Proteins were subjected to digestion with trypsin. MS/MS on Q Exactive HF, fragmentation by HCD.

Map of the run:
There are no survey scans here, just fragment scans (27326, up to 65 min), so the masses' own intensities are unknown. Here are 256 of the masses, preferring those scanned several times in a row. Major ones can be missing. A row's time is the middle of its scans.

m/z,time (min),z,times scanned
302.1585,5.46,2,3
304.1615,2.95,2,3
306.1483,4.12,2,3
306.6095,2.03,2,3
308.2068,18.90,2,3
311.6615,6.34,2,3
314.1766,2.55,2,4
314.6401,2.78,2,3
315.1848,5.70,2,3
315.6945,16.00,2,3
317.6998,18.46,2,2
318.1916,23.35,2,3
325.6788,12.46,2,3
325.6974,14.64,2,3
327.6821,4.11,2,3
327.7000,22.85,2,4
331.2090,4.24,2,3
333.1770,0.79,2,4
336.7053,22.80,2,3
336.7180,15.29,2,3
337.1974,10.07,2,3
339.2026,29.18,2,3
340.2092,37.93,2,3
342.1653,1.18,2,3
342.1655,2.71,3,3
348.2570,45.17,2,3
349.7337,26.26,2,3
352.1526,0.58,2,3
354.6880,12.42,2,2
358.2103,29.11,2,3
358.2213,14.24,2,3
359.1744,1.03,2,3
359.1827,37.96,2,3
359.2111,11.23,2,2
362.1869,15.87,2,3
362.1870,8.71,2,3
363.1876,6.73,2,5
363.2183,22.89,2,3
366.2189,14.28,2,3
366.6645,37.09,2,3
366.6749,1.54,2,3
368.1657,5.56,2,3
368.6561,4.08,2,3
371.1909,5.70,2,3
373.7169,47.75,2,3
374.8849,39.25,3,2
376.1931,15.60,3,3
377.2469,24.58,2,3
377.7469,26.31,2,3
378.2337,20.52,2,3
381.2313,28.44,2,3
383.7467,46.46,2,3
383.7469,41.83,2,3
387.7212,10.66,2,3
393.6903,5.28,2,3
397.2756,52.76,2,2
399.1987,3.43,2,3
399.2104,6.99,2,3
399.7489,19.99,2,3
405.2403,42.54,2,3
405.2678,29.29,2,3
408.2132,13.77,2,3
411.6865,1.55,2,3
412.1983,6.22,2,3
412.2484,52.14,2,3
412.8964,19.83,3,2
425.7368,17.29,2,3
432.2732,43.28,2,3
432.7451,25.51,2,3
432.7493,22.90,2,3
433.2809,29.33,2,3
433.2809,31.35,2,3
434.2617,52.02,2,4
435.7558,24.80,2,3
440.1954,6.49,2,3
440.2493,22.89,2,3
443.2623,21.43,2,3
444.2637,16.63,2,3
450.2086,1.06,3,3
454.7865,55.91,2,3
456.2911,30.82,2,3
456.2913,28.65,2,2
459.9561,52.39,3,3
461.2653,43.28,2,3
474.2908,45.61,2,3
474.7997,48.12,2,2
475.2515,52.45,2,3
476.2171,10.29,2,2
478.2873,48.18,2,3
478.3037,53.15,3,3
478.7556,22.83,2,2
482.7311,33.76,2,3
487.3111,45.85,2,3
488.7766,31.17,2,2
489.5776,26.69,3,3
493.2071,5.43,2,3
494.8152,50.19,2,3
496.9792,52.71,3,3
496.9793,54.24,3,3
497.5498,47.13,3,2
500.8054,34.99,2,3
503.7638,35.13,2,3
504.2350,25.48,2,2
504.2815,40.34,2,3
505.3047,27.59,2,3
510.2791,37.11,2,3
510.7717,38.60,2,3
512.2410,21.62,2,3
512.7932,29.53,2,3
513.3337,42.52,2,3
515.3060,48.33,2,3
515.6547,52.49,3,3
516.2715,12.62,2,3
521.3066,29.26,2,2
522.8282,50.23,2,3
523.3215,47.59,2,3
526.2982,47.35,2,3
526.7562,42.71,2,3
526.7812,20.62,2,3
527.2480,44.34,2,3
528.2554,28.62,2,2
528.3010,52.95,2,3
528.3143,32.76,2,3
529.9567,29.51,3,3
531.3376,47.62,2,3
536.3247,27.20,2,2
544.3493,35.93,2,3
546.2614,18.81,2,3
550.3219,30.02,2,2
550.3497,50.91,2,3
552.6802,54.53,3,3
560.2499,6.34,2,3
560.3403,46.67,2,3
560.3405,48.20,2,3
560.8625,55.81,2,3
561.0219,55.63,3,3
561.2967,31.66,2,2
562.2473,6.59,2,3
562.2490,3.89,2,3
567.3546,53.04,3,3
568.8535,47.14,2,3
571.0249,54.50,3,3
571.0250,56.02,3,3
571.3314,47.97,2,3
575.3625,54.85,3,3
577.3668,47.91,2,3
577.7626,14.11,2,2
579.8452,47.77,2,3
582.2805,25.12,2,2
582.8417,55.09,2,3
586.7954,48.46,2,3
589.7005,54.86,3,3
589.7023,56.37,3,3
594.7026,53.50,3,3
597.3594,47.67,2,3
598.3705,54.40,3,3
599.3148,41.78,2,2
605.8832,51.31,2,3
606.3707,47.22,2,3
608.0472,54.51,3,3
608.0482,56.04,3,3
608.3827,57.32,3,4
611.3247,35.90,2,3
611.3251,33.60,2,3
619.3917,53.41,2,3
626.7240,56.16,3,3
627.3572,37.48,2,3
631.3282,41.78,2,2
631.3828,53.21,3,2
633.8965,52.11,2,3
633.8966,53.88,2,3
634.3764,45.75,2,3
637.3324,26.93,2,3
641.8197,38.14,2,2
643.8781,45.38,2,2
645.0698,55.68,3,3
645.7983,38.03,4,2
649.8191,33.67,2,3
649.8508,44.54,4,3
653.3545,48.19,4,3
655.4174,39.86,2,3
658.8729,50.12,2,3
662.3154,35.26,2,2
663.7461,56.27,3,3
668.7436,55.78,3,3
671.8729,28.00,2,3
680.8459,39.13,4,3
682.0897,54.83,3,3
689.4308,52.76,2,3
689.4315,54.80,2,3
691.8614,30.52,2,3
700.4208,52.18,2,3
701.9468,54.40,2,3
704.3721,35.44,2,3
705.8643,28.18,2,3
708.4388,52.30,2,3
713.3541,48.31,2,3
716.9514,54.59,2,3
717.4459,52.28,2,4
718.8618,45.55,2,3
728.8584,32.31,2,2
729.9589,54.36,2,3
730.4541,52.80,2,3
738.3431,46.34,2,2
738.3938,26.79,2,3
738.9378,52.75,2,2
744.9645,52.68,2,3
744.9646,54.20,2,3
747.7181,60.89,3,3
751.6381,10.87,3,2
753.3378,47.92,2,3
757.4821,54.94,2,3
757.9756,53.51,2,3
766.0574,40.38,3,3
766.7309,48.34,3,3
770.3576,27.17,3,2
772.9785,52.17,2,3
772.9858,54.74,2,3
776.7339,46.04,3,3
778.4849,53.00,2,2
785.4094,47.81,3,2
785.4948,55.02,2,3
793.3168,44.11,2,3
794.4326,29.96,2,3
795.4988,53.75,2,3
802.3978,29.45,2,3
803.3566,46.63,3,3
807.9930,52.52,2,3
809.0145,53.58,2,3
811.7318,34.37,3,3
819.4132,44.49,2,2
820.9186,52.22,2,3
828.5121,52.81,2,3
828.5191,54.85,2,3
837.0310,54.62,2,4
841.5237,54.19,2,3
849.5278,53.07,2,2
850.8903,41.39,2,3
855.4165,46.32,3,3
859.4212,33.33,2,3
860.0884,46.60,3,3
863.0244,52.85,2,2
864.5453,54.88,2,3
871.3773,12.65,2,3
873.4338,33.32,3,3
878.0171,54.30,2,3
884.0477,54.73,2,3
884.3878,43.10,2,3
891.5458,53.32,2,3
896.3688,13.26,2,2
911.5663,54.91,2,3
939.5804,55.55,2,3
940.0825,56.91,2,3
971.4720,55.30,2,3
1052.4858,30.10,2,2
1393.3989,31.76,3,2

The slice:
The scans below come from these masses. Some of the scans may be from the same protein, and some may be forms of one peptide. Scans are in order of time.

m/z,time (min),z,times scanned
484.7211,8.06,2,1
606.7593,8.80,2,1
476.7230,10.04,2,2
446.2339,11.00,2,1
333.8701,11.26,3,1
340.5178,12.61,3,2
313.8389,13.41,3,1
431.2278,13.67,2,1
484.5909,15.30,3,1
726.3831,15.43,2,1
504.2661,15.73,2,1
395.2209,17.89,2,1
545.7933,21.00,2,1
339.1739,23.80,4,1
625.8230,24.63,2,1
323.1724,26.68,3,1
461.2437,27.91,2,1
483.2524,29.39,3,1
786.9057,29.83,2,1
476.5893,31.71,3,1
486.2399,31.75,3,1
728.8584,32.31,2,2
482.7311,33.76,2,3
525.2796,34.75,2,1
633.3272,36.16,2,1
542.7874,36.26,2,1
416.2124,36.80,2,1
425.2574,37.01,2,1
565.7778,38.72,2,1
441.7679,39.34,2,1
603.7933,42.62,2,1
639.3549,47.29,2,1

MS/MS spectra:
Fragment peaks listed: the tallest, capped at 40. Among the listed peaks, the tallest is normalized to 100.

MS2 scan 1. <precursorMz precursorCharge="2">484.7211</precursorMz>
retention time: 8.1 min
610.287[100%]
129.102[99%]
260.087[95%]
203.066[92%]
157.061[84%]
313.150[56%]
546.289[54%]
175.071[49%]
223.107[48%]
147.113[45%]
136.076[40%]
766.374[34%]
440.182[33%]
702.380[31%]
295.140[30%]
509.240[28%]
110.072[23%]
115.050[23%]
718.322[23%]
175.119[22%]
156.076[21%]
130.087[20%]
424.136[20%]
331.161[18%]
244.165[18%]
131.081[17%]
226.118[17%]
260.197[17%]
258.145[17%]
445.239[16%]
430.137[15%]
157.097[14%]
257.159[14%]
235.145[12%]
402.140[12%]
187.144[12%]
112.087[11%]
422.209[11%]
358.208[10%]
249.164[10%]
Peak assignments:
m/z 129.102: y1-H2O
m/z 130.087: y1-NH3
m/z 147.113: y1
m/z 175.071: a2
m/z 203.066: b2
m/z 257.159: y2-H2O
m/z 258.145: y2-NH3
m/z 260.087: b3
m/z 358.208: y3-CH4SO
m/z 422.209: y3
m/z 445.239: y4-CH4SO
m/z 509.240: y4
m/z 546.289: y5-CH4SO
m/z 610.287: y5
m/z 702.380: y7-CH4SO
m/z 766.374: y7
Top candidate: SDGVTSM[+15.9949]QK (99%)

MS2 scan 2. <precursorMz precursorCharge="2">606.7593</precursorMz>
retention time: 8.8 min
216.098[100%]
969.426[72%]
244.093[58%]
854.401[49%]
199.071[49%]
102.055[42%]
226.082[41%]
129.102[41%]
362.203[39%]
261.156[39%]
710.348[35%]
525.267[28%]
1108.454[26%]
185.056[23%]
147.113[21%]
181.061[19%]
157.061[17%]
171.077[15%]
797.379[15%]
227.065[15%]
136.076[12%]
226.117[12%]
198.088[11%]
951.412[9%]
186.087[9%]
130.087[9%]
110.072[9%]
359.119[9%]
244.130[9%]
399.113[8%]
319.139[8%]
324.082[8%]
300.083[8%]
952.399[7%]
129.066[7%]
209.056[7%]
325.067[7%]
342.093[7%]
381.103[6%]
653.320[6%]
Peak assignments:
m/z 102.055: immonium E
m/z 129.102: y1-H2O
m/z 130.087: y1-NH3
m/z 136.076: immonium Y
m/z 147.113: y1
m/z 186.087: internal GQ
m/z 216.098: a2
m/z 226.082: b2-H2O
m/z 227.065: b2-NH3
m/z 244.093: b2
m/z 244.130: y2-NH3
m/z 261.156: y2
m/z 342.093: b3-NH3
m/z 359.119: b3
m/z 362.203: y3
m/z 399.113: b4-NH3
m/z 525.267: y4
m/z 653.320: y5
m/z 710.348: y6
m/z 797.379: y7
m/z 854.401: y8
m/z 951.412: y9-H2O
m/z 952.399: y9-NH3
m/z 969.426: y9
Top candidate: NEDGSGQYTNK (99%)

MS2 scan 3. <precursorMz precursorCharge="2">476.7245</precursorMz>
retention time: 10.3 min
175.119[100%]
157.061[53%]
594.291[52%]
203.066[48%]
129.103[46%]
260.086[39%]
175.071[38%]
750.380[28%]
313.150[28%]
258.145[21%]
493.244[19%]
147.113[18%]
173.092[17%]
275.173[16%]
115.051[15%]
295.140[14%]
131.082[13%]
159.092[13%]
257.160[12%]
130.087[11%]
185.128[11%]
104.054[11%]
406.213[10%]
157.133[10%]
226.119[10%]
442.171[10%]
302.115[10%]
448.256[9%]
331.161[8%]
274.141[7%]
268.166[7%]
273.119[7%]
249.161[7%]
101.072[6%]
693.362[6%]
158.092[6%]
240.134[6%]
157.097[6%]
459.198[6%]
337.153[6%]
Compared with scan 1, this peptide measures about 15.99 Da lighter. Recurring here: that scan's b2, b3 and y1. Moved by the same mass: that scan's y3 to 406.213, y4 to 493.244, y5 to 594.291, y7 to 750.380.
Peak assignments:
m/z 101.072: immonium Q
m/z 104.054: immonium M
m/z 129.103: y1-H2O
m/z 130.087: y1-NH3
m/z 147.113: y1
m/z 157.097: internal GV
m/z 175.071: a2
m/z 203.066: b2
m/z 257.160: y2-H2O
m/z 258.145: y2-NH3
m/z 260.086: b3
m/z 275.173: y2
m/z 406.213: y3
m/z 493.244: y4
m/z 594.291: y5
m/z 693.362: y6
m/z 750.380: y7
Top candidate: SDGVTSMQK (99%)

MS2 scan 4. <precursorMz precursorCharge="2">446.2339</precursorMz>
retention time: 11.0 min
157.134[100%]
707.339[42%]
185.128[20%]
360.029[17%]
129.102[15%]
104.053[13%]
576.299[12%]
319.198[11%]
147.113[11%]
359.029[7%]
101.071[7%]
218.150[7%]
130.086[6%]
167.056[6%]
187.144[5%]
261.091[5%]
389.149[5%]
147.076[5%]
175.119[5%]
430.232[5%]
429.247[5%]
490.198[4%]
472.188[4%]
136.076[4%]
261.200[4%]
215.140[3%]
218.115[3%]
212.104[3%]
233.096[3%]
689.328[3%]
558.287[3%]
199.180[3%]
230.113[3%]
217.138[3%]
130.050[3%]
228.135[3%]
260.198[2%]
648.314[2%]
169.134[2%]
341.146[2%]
Peak assignments:
m/z 101.071: immonium Q
m/z 104.053: immonium M
m/z 129.102: y1-H2O
m/z 130.086: y1-NH3
m/z 147.113: y1
m/z 157.134: a2
m/z 185.128: b2
m/z 212.104: internal QT-H2O
m/z 218.150: y2
m/z 230.113: internal QT
m/z 233.096: internal ME-CO
m/z 261.091: internal ME
m/z 319.198: y3
m/z 389.149: internal MEQ
m/z 429.247: y4-H2O
m/z 430.232: y4-NH3
m/z 490.198: internal MEQT
m/z 558.287: y5-H2O
m/z 576.299: y5
m/z 689.328: y6-H2O
m/z 707.339: y6
Top candidate: AIMEQTAK (98%)

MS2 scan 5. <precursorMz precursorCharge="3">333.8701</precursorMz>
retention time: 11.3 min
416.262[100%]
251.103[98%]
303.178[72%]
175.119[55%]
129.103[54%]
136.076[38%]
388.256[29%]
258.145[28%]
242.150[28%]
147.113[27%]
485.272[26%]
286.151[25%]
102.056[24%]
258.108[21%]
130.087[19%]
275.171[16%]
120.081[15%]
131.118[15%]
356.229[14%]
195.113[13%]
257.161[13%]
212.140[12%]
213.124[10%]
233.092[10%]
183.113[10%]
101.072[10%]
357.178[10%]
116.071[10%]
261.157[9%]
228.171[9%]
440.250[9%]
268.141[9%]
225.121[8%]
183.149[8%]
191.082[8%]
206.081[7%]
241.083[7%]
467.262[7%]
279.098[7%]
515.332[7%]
Peak assignments:
m/z 101.072: immonium Q
m/z 102.056: immonium E
m/z 175.119: y1
m/z 228.171: b2
m/z 286.151: y2-NH3
m/z 303.178: y2
m/z 356.229: b3
m/z 357.178: internal VQE
m/z 416.262: y3
m/z 467.262: b4-H2O
m/z 485.272: b4
m/z 515.332: y4
Top candidate: KVQEVLQR (99%)

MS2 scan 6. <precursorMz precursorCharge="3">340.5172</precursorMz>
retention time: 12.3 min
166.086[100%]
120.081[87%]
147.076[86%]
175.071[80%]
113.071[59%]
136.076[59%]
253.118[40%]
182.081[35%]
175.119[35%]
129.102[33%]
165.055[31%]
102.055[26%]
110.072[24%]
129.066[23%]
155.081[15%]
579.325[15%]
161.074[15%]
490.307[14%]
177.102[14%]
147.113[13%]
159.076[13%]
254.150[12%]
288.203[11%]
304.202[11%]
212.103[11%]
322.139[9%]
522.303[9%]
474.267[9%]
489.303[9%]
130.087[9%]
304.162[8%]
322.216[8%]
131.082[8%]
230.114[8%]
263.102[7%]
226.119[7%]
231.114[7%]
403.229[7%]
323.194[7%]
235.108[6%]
Peak assignments: none made
Top candidate: unidentified

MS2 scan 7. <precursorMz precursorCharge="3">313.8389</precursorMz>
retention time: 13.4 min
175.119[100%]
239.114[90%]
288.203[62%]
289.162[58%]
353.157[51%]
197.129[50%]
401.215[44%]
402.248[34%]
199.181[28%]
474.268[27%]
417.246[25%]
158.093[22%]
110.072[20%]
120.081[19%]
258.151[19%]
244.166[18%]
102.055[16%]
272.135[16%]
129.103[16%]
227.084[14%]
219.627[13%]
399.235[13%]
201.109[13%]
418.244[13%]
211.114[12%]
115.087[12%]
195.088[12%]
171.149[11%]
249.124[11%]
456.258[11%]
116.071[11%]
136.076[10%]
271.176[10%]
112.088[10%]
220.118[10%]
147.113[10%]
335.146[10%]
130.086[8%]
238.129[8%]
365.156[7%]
Peak assignments:
m/z 102.055: immonium E
m/z 110.072: immonium H
m/z 112.088: immonium R-NH3
m/z 158.093: y1-NH3
m/z 175.119: y1
m/z 239.114: b2
m/z 271.176: y2-NH3
m/z 288.203: y2
m/z 335.146: b3-H2O
m/z 353.157: b3
m/z 399.235: y3-H2O
m/z 417.246: y3
m/z 456.258: y4-H2O
m/z 474.268: y4
Top candidate: THNLGELR (99%)

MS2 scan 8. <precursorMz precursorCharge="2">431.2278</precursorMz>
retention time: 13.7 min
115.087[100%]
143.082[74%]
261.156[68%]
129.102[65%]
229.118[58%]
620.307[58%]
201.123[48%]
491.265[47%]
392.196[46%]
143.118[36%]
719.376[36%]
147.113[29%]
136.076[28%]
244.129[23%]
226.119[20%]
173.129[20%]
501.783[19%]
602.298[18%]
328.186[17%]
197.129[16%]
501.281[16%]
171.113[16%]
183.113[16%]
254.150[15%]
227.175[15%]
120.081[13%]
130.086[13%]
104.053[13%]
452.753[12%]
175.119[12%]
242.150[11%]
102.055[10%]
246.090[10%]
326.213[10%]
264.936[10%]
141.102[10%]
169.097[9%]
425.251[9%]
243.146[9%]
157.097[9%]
Peak assignments:
m/z 102.055: immonium E
m/z 104.053: immonium M
m/z 115.087: a2
m/z 129.102: y1-H2O
m/z 130.086: y1-NH3
m/z 143.082: b2
m/z 143.118: internal AV-CO
m/z 147.113: y1
m/z 171.113: internal AV
m/z 201.123: internal VE-CO
m/z 229.118: internal VE
m/z 242.150: b3
m/z 243.146: y2-H2O
m/z 244.129: y2-NH3
m/z 246.090: internal MN
m/z 261.156: y2
m/z 328.186: internal VEV
m/z 392.196: y3
m/z 491.265: y4
m/z 602.298: y5-H2O
m/z 620.307: y5
m/z 719.376: y6
Top candidate: AAVEVMNK (99%)

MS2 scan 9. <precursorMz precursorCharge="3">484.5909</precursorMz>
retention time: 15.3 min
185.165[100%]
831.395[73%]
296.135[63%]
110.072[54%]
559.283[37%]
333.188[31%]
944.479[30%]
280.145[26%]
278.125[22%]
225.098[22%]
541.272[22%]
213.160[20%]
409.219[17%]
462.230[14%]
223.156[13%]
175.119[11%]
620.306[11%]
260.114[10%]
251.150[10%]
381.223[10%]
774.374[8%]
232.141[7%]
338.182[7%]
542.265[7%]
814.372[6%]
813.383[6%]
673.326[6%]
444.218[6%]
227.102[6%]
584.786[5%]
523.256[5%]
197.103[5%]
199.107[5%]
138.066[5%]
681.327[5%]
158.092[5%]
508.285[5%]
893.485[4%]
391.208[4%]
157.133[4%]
Peak assignments:
m/z 110.072: immonium H
m/z 158.092: y1-NH3
m/z 175.119: y1
m/z 185.165: a2
m/z 197.103: internal SH-CO
m/z 199.107: internal PE-CO
m/z 213.160: b2
m/z 223.156: internal HI-CO
m/z 225.098: internal SH
m/z 227.102: internal PE
m/z 232.141: y2
m/z 251.150: internal HI
m/z 278.125: internal ASH-H2O
m/z 280.145: y5^2+
m/z 296.135: internal ASH
m/z 333.188: y3
m/z 338.182: internal SHI
m/z 409.219: internal IASH
m/z 444.218: y4-H2O
m/z 462.230: y4
m/z 508.285: b5
m/z 541.272: y10^2+
m/z 559.283: y5
m/z 584.786: y11^2+
m/z 620.306: y12^2+
m/z 673.326: y6
m/z 774.374: y7
m/z 813.383: y8-H2O
m/z 814.372: y8-NH3
m/z 831.395: y8
m/z 893.485: b9
m/z 944.479: y9
Top candidate: VIASHIGTNPETGR (99%)

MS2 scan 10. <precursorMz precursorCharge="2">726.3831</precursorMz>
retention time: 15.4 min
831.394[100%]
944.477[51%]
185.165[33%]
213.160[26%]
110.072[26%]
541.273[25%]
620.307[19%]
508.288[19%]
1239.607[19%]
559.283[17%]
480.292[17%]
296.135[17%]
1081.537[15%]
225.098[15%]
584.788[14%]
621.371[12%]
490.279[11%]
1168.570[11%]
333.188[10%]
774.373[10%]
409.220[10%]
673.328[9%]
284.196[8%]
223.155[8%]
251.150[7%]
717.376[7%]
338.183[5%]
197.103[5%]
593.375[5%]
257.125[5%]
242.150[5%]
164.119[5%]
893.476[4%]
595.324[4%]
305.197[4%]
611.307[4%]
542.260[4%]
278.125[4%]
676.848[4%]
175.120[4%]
The same neutral mass as scan 9, in a different charge state and at about the same time. Recurring here: that scan's y5, y6, y7, y8, y9, y10^2+, y11^2+ and y12^2+.
Peak assignments:
m/z 110.072: immonium H
m/z 175.120: y1
m/z 185.165: a2
m/z 197.103: internal SH-CO
m/z 213.160: b2
m/z 223.155: internal HI-CO
m/z 225.098: internal SH
m/z 251.150: internal HI
m/z 278.125: internal ASH-H2O
m/z 284.196: b3
m/z 296.135: internal ASH
m/z 333.188: y3
m/z 338.183: internal SHI
m/z 409.220: internal IASH
m/z 480.292: a5
m/z 490.279: b5-H2O
m/z 508.288: b5
m/z 541.273: y10^2+
m/z 542.260: y5-NH3
m/z 559.283: y5
m/z 584.788: y11^2+
m/z 593.375: a6
m/z 611.307: y12-H2O^2+
m/z 620.307: y12^2+
m/z 621.371: b6
m/z 673.328: y6
m/z 676.848: y13^2+
m/z 717.376: parent-H2O^2+
m/z 774.373: y7
m/z 831.394: y8
m/z 893.476: b9
m/z 944.477: y9
m/z 1081.537: y10
m/z 1168.570: y11
m/z 1239.607: y12
Top candidate: VIASHIGTNPETGR (99%)

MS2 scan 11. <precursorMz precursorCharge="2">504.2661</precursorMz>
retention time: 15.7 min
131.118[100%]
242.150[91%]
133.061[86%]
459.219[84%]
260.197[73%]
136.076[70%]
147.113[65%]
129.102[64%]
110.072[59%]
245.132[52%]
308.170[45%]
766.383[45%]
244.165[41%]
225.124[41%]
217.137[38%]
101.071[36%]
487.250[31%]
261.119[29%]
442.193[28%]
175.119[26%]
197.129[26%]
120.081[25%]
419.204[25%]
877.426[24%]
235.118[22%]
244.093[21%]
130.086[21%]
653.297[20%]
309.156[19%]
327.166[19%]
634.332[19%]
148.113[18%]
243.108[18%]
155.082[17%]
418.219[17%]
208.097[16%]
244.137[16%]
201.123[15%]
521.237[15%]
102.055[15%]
Peak assignments:
m/z 101.071: immonium Q
m/z 110.072: immonium H
m/z 133.061: y1
m/z 225.124: b2-NH3
m/z 242.150: b2
m/z 243.108: y2-H2O
m/z 244.093: y2-NH3
m/z 261.119: y2
m/z 308.170: internal LGH
m/z 309.156: internal PTQ-H2O
m/z 327.166: internal PTQ
m/z 442.193: y4-NH3
m/z 459.219: y4
m/z 653.297: y6
m/z 766.383: y7
Top candidate: IQLGHPTQN (99%)

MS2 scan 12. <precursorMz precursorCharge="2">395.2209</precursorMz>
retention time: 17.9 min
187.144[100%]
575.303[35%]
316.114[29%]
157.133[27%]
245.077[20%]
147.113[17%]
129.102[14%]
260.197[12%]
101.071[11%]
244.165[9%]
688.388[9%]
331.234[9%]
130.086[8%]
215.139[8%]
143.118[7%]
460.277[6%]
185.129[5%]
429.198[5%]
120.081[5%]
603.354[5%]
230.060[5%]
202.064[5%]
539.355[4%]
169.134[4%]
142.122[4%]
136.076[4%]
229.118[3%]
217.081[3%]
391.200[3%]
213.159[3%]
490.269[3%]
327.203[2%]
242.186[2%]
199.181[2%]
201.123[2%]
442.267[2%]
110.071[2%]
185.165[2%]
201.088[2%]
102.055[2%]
Peak assignments:
m/z 102.055: immonium E
m/z 129.102: y1-H2O
m/z 130.086: y1-NH3
m/z 147.113: y1
m/z 157.133: internal AL-CO
m/z 185.129: internal AL
m/z 187.144: a2
m/z 201.088: internal EA
m/z 201.123: internal LD-CO
m/z 215.139: b2
m/z 217.081: internal DE-CO
m/z 229.118: internal LD
m/z 242.186: y2-H2O
m/z 245.077: internal DE
m/z 260.197: y2
m/z 316.114: internal DEA
m/z 331.234: y3
m/z 429.198: internal LDEA
m/z 442.267: y4-H2O
m/z 460.277: y4
m/z 575.303: y5
m/z 688.388: y6
Top candidate: TLDEALK (90%) or TLDEAIK (10%)

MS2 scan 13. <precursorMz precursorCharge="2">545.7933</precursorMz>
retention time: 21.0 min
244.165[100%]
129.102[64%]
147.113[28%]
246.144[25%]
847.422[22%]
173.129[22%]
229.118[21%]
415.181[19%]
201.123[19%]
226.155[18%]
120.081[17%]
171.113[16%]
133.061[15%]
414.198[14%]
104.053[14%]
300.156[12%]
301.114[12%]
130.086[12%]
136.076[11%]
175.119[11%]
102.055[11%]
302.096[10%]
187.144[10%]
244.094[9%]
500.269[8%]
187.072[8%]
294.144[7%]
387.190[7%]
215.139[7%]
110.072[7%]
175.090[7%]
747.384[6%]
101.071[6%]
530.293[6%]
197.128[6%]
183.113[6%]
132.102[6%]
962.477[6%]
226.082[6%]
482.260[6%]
Peak assignments:
m/z 102.055: immonium E
m/z 120.081: immonium F
m/z 129.102: y1-H2O
m/z 130.086: y1-NH3
m/z 147.113: y1
m/z 226.155: y2-H2O
m/z 244.165: y2
m/z 847.422: b7
m/z 962.477: y8
Top candidate: KFEVEVDPK (90%)

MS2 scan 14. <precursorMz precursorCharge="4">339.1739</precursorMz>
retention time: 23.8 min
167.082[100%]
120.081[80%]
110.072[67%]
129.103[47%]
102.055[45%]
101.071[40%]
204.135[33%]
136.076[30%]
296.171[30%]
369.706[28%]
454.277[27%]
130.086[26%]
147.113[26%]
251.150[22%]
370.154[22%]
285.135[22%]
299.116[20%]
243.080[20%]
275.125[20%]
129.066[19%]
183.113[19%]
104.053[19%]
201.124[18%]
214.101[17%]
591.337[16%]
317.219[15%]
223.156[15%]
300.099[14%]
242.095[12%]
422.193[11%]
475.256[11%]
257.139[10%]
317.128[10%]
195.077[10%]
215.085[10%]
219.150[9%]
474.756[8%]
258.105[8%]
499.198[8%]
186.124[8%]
Peak assignments:
m/z 101.071: a1
m/z 102.055: immonium E
m/z 104.053: immonium M
m/z 110.072: immonium H
m/z 120.081: immonium F
m/z 129.066: internal GA
m/z 129.103: y1-H2O
m/z 130.086: y1-NH3
m/z 147.113: y1
m/z 186.124: y2-H2O
m/z 204.135: y2
m/z 223.156: internal HL-CO
m/z 242.095: b2-H2O
m/z 243.080: b2-NH3
m/z 251.150: internal HL
m/z 257.139: internal FH-CO
m/z 275.125: internal HH
m/z 285.135: internal FH
m/z 296.171: y5^2+
m/z 299.116: b3-H2O
m/z 300.099: b3-NH3
m/z 317.128: b3
m/z 317.219: y3
m/z 369.706: y6^2+
m/z 370.154: b4-H2O
m/z 422.193: internal FHH
m/z 454.277: y4
m/z 474.756: y8-H2O^2+
m/z 499.198: b5-H2O
m/z 591.337: y5
Top candidate: QMGAEVFHHLGK (99%)

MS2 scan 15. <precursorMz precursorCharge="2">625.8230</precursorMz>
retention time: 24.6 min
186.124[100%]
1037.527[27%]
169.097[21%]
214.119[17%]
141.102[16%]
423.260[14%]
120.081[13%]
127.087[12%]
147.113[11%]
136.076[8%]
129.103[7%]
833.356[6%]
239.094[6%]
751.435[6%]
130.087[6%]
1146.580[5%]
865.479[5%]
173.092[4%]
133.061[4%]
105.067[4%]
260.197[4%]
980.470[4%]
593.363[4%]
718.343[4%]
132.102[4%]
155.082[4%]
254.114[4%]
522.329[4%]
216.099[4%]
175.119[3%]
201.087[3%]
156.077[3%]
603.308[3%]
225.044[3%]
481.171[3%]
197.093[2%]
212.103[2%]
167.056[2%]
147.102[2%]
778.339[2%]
Peak assignments:
m/z 129.103: y1-H2O
m/z 130.087: y1-NH3
m/z 136.076: immonium Y
m/z 147.113: y1
m/z 155.082: internal TA-H2O
m/z 173.092: internal TA
m/z 186.124: a2
m/z 197.093: b2-NH3
m/z 214.119: b2
m/z 254.114: b3-NH3
m/z 260.197: y2
m/z 423.260: y3
m/z 522.329: y4
m/z 593.363: y5
m/z 751.435: y7
m/z 865.479: y8
m/z 1037.527: y10
Top candidate: NVGDNGTAVYLK (99%)

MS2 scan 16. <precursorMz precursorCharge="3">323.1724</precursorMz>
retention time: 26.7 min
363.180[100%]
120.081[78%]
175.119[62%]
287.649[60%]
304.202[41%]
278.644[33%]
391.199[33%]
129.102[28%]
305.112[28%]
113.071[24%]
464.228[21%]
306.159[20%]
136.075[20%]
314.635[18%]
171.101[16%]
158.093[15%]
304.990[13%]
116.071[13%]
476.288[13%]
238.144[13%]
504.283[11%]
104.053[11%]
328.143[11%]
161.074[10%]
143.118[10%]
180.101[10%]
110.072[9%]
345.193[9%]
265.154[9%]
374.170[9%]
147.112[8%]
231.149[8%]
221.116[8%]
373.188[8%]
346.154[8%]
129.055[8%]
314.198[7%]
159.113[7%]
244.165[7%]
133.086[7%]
Peak assignments:
m/z 104.053: immonium M
m/z 120.081: immonium F
m/z 158.093: y1-NH3
m/z 175.119: y1
m/z 306.159: y2
m/z 346.154: y3-NH3
m/z 363.180: y3
m/z 373.188: b3-H2O
m/z 374.170: b3-NH3
m/z 391.199: b3
m/z 464.228: y4
m/z 476.288: a4
m/z 504.283: b4
Top candidate: KFDLTGMR (99%)

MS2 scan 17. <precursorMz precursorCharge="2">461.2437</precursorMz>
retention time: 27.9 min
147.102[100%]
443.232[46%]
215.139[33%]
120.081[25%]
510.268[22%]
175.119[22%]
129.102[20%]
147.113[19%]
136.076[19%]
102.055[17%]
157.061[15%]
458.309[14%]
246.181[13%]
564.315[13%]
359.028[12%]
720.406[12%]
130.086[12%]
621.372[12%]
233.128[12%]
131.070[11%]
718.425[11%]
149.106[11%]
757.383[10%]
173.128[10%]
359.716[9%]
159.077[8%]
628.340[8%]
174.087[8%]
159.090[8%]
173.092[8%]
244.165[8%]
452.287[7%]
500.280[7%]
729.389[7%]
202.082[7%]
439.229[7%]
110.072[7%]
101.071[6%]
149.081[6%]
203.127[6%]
Peak assignments:
m/z 102.055: immonium E
m/z 120.081: immonium F
m/z 174.087: a2
m/z 175.119: y1
m/z 202.082: b2
m/z 564.315: y4
m/z 720.406: y6
Top candidate: NSGVEIFR (90%)

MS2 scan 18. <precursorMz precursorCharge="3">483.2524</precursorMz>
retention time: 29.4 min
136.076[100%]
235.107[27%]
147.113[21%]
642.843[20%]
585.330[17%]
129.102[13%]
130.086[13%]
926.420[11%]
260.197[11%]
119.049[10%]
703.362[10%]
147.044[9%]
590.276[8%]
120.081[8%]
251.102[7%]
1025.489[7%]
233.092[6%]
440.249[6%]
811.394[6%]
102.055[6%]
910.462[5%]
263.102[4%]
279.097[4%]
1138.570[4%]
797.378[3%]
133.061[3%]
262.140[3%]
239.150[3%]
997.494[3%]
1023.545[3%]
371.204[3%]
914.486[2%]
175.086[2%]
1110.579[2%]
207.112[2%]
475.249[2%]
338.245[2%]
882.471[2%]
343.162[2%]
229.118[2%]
Peak assignments:
m/z 102.055: immonium E
m/z 129.102: y1-H2O
m/z 130.086: y1-NH3
m/z 136.076: immonium Y
m/z 147.113: y1
m/z 229.118: internal EV
m/z 251.102: a2
m/z 260.197: y2
m/z 279.097: b2
m/z 371.204: internal DVR
m/z 585.330: y10^2+
m/z 642.843: y11^2+
m/z 914.486: y8
Top candidate: YDVRPEAEEVLK (90%)

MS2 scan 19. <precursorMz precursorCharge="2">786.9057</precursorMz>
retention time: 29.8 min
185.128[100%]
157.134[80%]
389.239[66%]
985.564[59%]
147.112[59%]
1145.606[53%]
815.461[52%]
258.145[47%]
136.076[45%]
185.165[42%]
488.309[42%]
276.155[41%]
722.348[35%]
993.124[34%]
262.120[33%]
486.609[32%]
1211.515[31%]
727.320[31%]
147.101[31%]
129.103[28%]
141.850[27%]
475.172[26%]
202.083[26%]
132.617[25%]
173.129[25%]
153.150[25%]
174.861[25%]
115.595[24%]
Peak assignments:
m/z 129.103: y1-H2O
m/z 147.112: y1
m/z 157.134: a2
m/z 185.128: b2
m/z 258.145: y2-H2O
m/z 276.155: y2
m/z 389.239: y3
m/z 488.309: y4
m/z 815.461: y8
m/z 985.564: y10
m/z 1145.606: y11
Top candidate: IAENC[+57.0215]GLNGGVVLEK (99%)

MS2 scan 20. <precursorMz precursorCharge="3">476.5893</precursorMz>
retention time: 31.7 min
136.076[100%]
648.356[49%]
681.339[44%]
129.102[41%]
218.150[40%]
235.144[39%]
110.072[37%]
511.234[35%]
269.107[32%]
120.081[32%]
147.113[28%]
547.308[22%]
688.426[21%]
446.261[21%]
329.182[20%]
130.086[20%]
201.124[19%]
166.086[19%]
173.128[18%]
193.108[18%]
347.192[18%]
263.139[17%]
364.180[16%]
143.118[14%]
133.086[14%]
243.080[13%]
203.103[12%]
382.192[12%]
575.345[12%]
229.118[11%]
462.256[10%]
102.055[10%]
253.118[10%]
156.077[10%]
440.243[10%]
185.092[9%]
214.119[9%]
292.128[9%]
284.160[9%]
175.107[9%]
Peak assignments:
m/z 102.055: immonium E
m/z 110.072: immonium H
m/z 129.102: y1-H2O
m/z 130.086: y1-NH3
m/z 147.113: y1
m/z 175.107: internal TT-CO
m/z 185.092: internal TT-H2O
m/z 201.124: y2-NH3
m/z 203.103: internal TT
m/z 218.150: y2
m/z 229.118: internal VE
m/z 269.107: b2
m/z 329.182: y3-H2O
m/z 347.192: y3
m/z 364.180: b3-H2O
m/z 382.192: b3
m/z 446.261: y4
m/z 511.234: b4
m/z 547.308: y5
m/z 648.356: y6
m/z 681.339: b6
Top candidate: HMLELGVTTVEAK (99%)

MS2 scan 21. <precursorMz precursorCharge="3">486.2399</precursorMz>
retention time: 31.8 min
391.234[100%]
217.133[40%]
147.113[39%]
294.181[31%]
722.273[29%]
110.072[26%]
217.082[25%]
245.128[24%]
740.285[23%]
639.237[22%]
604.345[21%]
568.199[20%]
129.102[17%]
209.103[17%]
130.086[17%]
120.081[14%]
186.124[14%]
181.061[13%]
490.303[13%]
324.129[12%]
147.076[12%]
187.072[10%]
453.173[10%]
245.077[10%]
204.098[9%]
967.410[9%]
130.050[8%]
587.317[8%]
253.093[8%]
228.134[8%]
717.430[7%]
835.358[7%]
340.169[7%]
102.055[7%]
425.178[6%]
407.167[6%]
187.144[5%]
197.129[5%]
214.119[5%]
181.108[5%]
Peak assignments:
m/z 102.055: immonium E
m/z 110.072: immonium H
m/z 120.081: immonium F
m/z 129.102: y1-H2O
m/z 130.086: y1-NH3
m/z 147.113: y1
m/z 181.108: internal AH-CO
m/z 186.124: internal NV-CO
m/z 187.072: internal DA
m/z 197.129: internal VP
m/z 209.103: internal AH
m/z 214.119: internal NV
m/z 217.082: a2
m/z 217.133: internal PF-CO
m/z 228.134: internal LN
m/z 245.077: b2
m/z 245.128: internal PF
m/z 253.093: internal HD
m/z 294.181: y2
m/z 324.129: internal AHD
m/z 391.234: y3
m/z 425.178: a4
m/z 453.173: b4
m/z 490.303: y4
m/z 568.199: b5
m/z 587.317: y5-NH3
m/z 604.345: y5
m/z 639.237: b6
m/z 717.430: y6
m/z 722.273: b7-H2O
m/z 740.285: b7
m/z 835.358: b8-H2O
m/z 967.410: b9
Top candidate: DEAHDATLNVPFK (99%)

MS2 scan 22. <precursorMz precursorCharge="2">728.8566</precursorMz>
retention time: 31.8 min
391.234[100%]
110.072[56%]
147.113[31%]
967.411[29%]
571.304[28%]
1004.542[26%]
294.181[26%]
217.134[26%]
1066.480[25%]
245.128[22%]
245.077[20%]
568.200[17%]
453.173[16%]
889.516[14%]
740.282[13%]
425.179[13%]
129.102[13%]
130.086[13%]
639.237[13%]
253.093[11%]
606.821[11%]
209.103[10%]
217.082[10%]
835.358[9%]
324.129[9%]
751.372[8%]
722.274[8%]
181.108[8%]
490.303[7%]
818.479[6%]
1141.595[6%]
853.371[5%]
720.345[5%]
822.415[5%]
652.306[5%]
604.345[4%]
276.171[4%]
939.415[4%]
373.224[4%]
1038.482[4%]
Same neutral mass as scan 21, in a different charge state and at about the same time. The peaks in common include that scan's b6, b7, b9, y1, y2, y3, y4 and y5.
Peak assignments:
m/z 110.072: immonium H
m/z 129.102: y1-H2O
m/z 130.086: y1-NH3
m/z 147.113: y1
m/z 181.108: internal AH-CO
m/z 209.103: internal AH
m/z 217.082: a2
m/z 217.134: internal PF-CO
m/z 245.077: b2
m/z 245.128: internal PF
m/z 253.093: internal HD
m/z 276.171: y2-H2O
m/z 294.181: y2
m/z 324.129: internal AHD
m/z 373.224: y3-H2O
m/z 391.234: y3
m/z 425.179: a4
m/z 453.173: b4
m/z 490.303: y4
m/z 568.200: b5
m/z 571.304: y10^2+
m/z 604.345: y5
m/z 606.821: y11^2+
m/z 639.237: b6
m/z 720.345: parent-NH3^2+
m/z 722.274: b7-H2O
m/z 740.282: b7
m/z 818.479: y7
m/z 835.358: b8-H2O
m/z 853.371: b8
m/z 889.516: y8
m/z 939.415: a9
m/z 967.411: b9
m/z 1004.542: y9
m/z 1038.482: a10
m/z 1066.480: b10
m/z 1141.595: y10
Top candidate: DEAHDATLNVPFK (99%)

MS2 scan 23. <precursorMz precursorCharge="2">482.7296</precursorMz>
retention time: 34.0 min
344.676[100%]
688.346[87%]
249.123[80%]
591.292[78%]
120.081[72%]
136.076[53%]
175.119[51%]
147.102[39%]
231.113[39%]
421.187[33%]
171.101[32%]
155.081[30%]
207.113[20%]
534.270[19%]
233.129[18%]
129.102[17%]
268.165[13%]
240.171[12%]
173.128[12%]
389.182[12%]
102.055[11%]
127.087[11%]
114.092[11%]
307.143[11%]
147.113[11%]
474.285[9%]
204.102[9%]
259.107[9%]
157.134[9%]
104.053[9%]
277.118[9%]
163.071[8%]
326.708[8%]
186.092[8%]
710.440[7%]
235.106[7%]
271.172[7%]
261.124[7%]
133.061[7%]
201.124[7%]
Peak assignments:
m/z 102.055: a1
m/z 104.053: immonium M
m/z 120.081: immonium F
m/z 127.087: internal PG-CO
m/z 155.081: internal PG
m/z 175.119: y1
m/z 249.123: a2
m/z 259.107: b2-H2O
m/z 268.165: internal PGI
m/z 277.118: b2
m/z 344.676: y6^2+
m/z 421.187: y3
m/z 534.270: y4
m/z 591.292: y5
m/z 688.346: y6
Top candidate: EFPGIMDR (98%)

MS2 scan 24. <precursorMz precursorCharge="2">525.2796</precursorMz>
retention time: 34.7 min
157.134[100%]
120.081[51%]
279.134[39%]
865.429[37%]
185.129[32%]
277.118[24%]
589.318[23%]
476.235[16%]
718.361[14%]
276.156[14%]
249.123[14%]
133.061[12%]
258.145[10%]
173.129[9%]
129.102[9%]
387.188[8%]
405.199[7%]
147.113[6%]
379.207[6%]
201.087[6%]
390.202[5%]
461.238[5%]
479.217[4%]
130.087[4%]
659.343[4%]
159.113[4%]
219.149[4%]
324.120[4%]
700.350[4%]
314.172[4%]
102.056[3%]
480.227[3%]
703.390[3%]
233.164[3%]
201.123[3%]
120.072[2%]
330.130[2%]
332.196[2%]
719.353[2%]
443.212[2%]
Peak assignments:
m/z 102.056: immonium E
m/z 120.081: immonium F
m/z 129.102: y1-H2O
m/z 130.087: y1-NH3
m/z 147.113: y1
m/z 157.134: a2
m/z 185.129: b2
m/z 201.087: internal AE
m/z 249.123: internal FE-CO
m/z 258.145: y2-H2O
m/z 276.156: y2
m/z 277.118: internal FE
m/z 314.172: internal EIA
m/z 330.130: internal AEE
m/z 332.196: b3
m/z 387.188: y3-H2O
m/z 390.202: internal IFE
m/z 405.199: y3
m/z 443.212: internal EIAE
m/z 461.238: b4
m/z 476.235: y4
m/z 589.318: y5
m/z 700.350: y6-H2O
m/z 718.361: y6
m/z 865.429: y7
Top candidate: AIFEIAEEK (99%)

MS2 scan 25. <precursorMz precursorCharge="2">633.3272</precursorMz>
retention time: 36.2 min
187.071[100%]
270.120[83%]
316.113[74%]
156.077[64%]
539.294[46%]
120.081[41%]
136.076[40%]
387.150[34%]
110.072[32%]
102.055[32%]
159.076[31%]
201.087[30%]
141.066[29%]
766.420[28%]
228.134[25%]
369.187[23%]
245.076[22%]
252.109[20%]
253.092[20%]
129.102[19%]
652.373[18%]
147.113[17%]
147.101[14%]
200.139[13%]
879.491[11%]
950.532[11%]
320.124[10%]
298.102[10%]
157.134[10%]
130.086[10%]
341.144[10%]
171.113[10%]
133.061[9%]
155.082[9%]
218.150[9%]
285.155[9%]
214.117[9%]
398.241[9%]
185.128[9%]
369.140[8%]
Peak assignments:
m/z 102.055: immonium E
m/z 110.072: immonium H
m/z 156.077: y1
m/z 157.134: internal AL-CO
m/z 159.076: a2
m/z 171.113: internal IG
m/z 185.128: internal AL
m/z 187.071: b2
m/z 200.139: internal LN-CO
m/z 201.087: internal EA
m/z 214.117: internal VN
m/z 228.134: internal LN
m/z 245.076: internal DE
m/z 252.109: y2-H2O
m/z 253.092: y2-NH3
m/z 270.120: y2
m/z 285.155: internal NIG
m/z 298.102: b3-H2O
m/z 316.113: b3
m/z 369.140: b4-H2O
m/z 369.187: y3
m/z 387.150: b4
m/z 398.241: internal LNIG
m/z 539.294: y5
m/z 652.373: y6
m/z 766.420: y7
m/z 950.532: y9
Top candidate: ADEALNIGLVNH (99%)

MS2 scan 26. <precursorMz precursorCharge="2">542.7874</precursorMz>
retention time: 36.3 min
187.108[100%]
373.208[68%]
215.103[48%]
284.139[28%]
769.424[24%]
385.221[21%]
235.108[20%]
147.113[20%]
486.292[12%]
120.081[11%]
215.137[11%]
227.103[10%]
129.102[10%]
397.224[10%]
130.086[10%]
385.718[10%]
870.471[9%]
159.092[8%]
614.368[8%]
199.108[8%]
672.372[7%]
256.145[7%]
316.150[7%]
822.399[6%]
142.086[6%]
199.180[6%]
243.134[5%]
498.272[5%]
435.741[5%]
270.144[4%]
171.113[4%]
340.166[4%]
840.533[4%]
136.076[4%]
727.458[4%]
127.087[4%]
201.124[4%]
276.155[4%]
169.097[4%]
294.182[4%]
Peak assignments:
m/z 129.102: y1-H2O
m/z 130.086: y1-NH3
m/z 147.113: y1
m/z 159.092: immonium W
m/z 171.113: internal TP-CO
m/z 187.108: a2
m/z 199.108: internal TP
m/z 201.124: internal VT
m/z 215.103: b2
m/z 227.103: internal PE
m/z 256.145: internal PW-CO
m/z 276.155: y2
m/z 284.139: internal PW
m/z 316.150: b3
m/z 373.208: y3
m/z 397.224: internal PWI
m/z 435.741: y7^2+
m/z 486.292: y4
m/z 498.272: internal TPWI
m/z 672.372: y5
m/z 769.424: y6
m/z 870.471: y7
Top candidate: DVTPWIPEK (99%)

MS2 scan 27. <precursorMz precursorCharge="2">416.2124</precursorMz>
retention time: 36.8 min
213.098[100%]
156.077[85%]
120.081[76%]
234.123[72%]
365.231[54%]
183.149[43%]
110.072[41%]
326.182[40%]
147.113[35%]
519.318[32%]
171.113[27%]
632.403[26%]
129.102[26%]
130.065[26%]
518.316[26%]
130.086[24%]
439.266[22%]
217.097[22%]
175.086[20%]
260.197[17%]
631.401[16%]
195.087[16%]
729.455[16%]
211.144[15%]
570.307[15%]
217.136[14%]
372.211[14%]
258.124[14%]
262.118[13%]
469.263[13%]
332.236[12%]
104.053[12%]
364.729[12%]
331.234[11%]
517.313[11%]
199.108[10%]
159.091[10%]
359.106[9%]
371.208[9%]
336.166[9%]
Peak assignments:
m/z 104.053: immonium M
m/z 110.072: immonium H
m/z 120.081: immonium F
m/z 156.077: y1
m/z 171.113: internal IG
m/z 195.087: y2-H2O
m/z 213.098: y2
m/z 234.123: a2
m/z 262.118: b2
m/z 326.182: y3
m/z 439.266: y4
m/z 570.307: y5
Top candidate: NFMIIGH (99%)

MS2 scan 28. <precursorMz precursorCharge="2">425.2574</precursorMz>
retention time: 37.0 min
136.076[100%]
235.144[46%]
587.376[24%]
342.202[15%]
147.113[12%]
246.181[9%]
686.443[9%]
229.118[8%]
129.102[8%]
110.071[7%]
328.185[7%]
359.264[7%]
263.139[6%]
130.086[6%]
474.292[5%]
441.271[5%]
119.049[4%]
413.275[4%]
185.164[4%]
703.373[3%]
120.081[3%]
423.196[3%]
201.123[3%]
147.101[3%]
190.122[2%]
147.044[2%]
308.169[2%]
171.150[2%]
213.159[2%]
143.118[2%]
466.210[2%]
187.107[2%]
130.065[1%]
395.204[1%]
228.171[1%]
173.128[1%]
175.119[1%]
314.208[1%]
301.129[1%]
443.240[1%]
Peak assignments:
m/z 129.102: y1-H2O
m/z 130.086: y1-NH3
m/z 136.076: immonium Y
m/z 147.113: y1
m/z 185.164: internal VL-CO
m/z 201.123: internal LD-CO
m/z 213.159: internal VL
m/z 228.171: y2-H2O
m/z 229.118: internal LD
m/z 235.144: a2
m/z 246.181: y2
m/z 263.139: b2
m/z 328.185: internal VLD
m/z 342.202: internal LDL
m/z 359.264: y3
m/z 441.271: internal VLDL
m/z 474.292: y4
m/z 587.376: y5
m/z 686.443: y6
Top candidate: YVLDLVK (99%)

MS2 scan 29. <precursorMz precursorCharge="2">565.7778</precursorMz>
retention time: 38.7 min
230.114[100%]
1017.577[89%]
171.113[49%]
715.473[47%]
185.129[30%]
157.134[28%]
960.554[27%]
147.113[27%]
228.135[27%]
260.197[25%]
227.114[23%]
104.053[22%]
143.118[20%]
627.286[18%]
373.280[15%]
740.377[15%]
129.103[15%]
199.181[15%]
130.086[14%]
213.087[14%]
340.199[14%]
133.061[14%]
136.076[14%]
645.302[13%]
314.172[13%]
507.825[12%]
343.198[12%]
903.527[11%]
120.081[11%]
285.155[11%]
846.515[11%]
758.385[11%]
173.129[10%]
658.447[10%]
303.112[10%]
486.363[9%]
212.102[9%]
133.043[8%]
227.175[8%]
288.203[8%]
Peak assignments:
m/z 133.043: immonium C(cam)
m/z 133.061: y1
m/z 157.134: a2
m/z 185.129: b2
m/z 212.102: y2-H2O
m/z 213.087: y2-NH3
m/z 230.114: y2
m/z 314.172: b3
Top candidate: ALELNISC[+57.0215]PN (70%) or another sequence or form (30%)

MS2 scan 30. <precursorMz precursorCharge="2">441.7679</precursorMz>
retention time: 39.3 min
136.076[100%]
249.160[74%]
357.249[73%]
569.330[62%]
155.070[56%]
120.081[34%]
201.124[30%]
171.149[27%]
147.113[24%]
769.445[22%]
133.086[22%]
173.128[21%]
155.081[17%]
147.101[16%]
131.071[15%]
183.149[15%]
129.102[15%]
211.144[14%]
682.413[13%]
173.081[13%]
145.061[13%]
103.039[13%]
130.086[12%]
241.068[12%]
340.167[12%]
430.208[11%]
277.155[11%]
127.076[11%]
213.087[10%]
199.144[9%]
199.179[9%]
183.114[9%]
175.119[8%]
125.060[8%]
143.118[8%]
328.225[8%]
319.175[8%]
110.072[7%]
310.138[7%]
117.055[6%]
Peak assignments:
m/z 129.102: y1-H2O
m/z 130.086: y1-NH3
m/z 147.113: y1
m/z 173.128: a2
m/z 183.114: b2-H2O
m/z 201.124: b2
m/z 310.138: internal PDP
m/z 357.249: y3
m/z 569.330: y5
m/z 682.413: y6
m/z 769.445: y7
Top candidate: ISIPDPLK (99%)

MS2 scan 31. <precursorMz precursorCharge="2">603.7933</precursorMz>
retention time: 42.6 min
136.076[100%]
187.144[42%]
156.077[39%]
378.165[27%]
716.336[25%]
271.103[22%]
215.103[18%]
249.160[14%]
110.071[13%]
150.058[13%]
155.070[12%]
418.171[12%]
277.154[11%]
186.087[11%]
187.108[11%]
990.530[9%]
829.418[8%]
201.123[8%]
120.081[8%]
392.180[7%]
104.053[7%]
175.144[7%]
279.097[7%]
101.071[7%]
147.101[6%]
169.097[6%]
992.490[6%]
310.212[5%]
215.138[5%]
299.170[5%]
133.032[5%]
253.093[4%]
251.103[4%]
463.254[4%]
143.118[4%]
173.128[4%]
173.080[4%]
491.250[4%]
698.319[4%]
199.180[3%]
Peak assignments:
m/z 101.071: immonium Q
m/z 110.071: immonium H
m/z 120.081: immonium F
m/z 136.076: immonium Y
m/z 156.077: y1
m/z 186.087: internal GQ
m/z 187.108: a2
m/z 215.103: b2
m/z 249.160: internal YL-CO
m/z 251.103: internal DY-CO
m/z 253.093: y2-H2O
m/z 271.103: y2
m/z 277.154: internal YL
m/z 279.097: internal DY
m/z 299.170: internal IGQ
m/z 378.165: b3
m/z 392.180: internal DYL
m/z 418.171: y3
m/z 463.254: a4
m/z 491.250: b4
m/z 698.319: y6-H2O
m/z 716.336: y6
m/z 829.418: y7
m/z 992.490: y8
Top candidate: VDYLIGQFDH (99%)

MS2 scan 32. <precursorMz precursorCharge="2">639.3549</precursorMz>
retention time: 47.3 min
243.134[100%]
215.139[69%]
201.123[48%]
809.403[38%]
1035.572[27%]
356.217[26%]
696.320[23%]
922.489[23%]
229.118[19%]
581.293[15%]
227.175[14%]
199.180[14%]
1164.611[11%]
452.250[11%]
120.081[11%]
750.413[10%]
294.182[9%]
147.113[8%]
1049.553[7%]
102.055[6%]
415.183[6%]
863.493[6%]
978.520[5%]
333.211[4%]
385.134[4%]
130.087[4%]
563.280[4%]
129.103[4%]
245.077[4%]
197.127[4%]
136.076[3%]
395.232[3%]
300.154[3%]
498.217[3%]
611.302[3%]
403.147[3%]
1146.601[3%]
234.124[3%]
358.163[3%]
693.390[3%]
Peak assignments:
m/z 102.055: immonium E
m/z 120.081: immonium F
m/z 129.103: y1-H2O
m/z 130.087: y1-NH3
m/z 147.113: y1
m/z 199.180: internal LL-CO
m/z 201.123: internal ID-CO
m/z 215.139: a2
m/z 227.175: internal LL
m/z 229.118: internal ID
m/z 243.134: b2
m/z 245.077: internal DE
m/z 294.182: y2
m/z 356.217: b3
m/z 358.163: internal IDE
m/z 395.232: y3
m/z 403.147: internal DEGT
m/z 415.183: internal IDEG
m/z 452.250: y4
m/z 563.280: y5-H2O
m/z 581.293: y5
m/z 696.320: y6
m/z 809.403: y7
m/z 922.489: y8
m/z 1035.572: y9
m/z 1146.601: y10-H2O
m/z 1164.611: y10
Top candidate: IELLIDEGTFK (99%)

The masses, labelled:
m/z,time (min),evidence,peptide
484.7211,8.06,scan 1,SDGVTSM[+15.9949]QK
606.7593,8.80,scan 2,NEDGSGQYTNK
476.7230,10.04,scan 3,SDGVTSMQK
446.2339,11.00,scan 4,AIMEQTAK
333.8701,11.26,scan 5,KVQEVLQR
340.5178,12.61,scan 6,not assigned
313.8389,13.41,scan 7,THNLGELR
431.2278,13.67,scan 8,AAVEVMNK
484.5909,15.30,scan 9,VIASHIGTNPETGR
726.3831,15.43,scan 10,VIASHIGTNPETGR
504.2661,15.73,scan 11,IQLGHPTQN
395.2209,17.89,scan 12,TLDEALK
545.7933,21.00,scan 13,KFEVEVDPK
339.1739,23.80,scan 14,QMGAEVFHHLGK
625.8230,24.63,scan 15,NVGDNGTAVYLK
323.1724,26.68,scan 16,KFDLTGMR
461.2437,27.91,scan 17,NSGVEIFR
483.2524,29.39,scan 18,YDVRPEAEEVLK
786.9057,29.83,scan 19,IAENC[+57.0215]GLNGGVVLEK
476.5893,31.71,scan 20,HMLELGVTTVEAK
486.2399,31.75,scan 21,DEAHDATLNVPFK
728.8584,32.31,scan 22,DEAHDATLNVPFK
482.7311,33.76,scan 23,EFPGIMDR
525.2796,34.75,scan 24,AIFEIAEEK
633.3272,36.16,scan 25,ADEALNIGLVNH
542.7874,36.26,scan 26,DVTPWIPEK
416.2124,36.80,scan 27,NFMIIGH
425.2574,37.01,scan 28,YVLDLVK
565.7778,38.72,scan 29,ALELNISC[+57.0215]PN (uncertain)
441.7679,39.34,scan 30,ISIPDPLK
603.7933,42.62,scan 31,VDYLIGQFDH
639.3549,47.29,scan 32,IELLIDEGTFK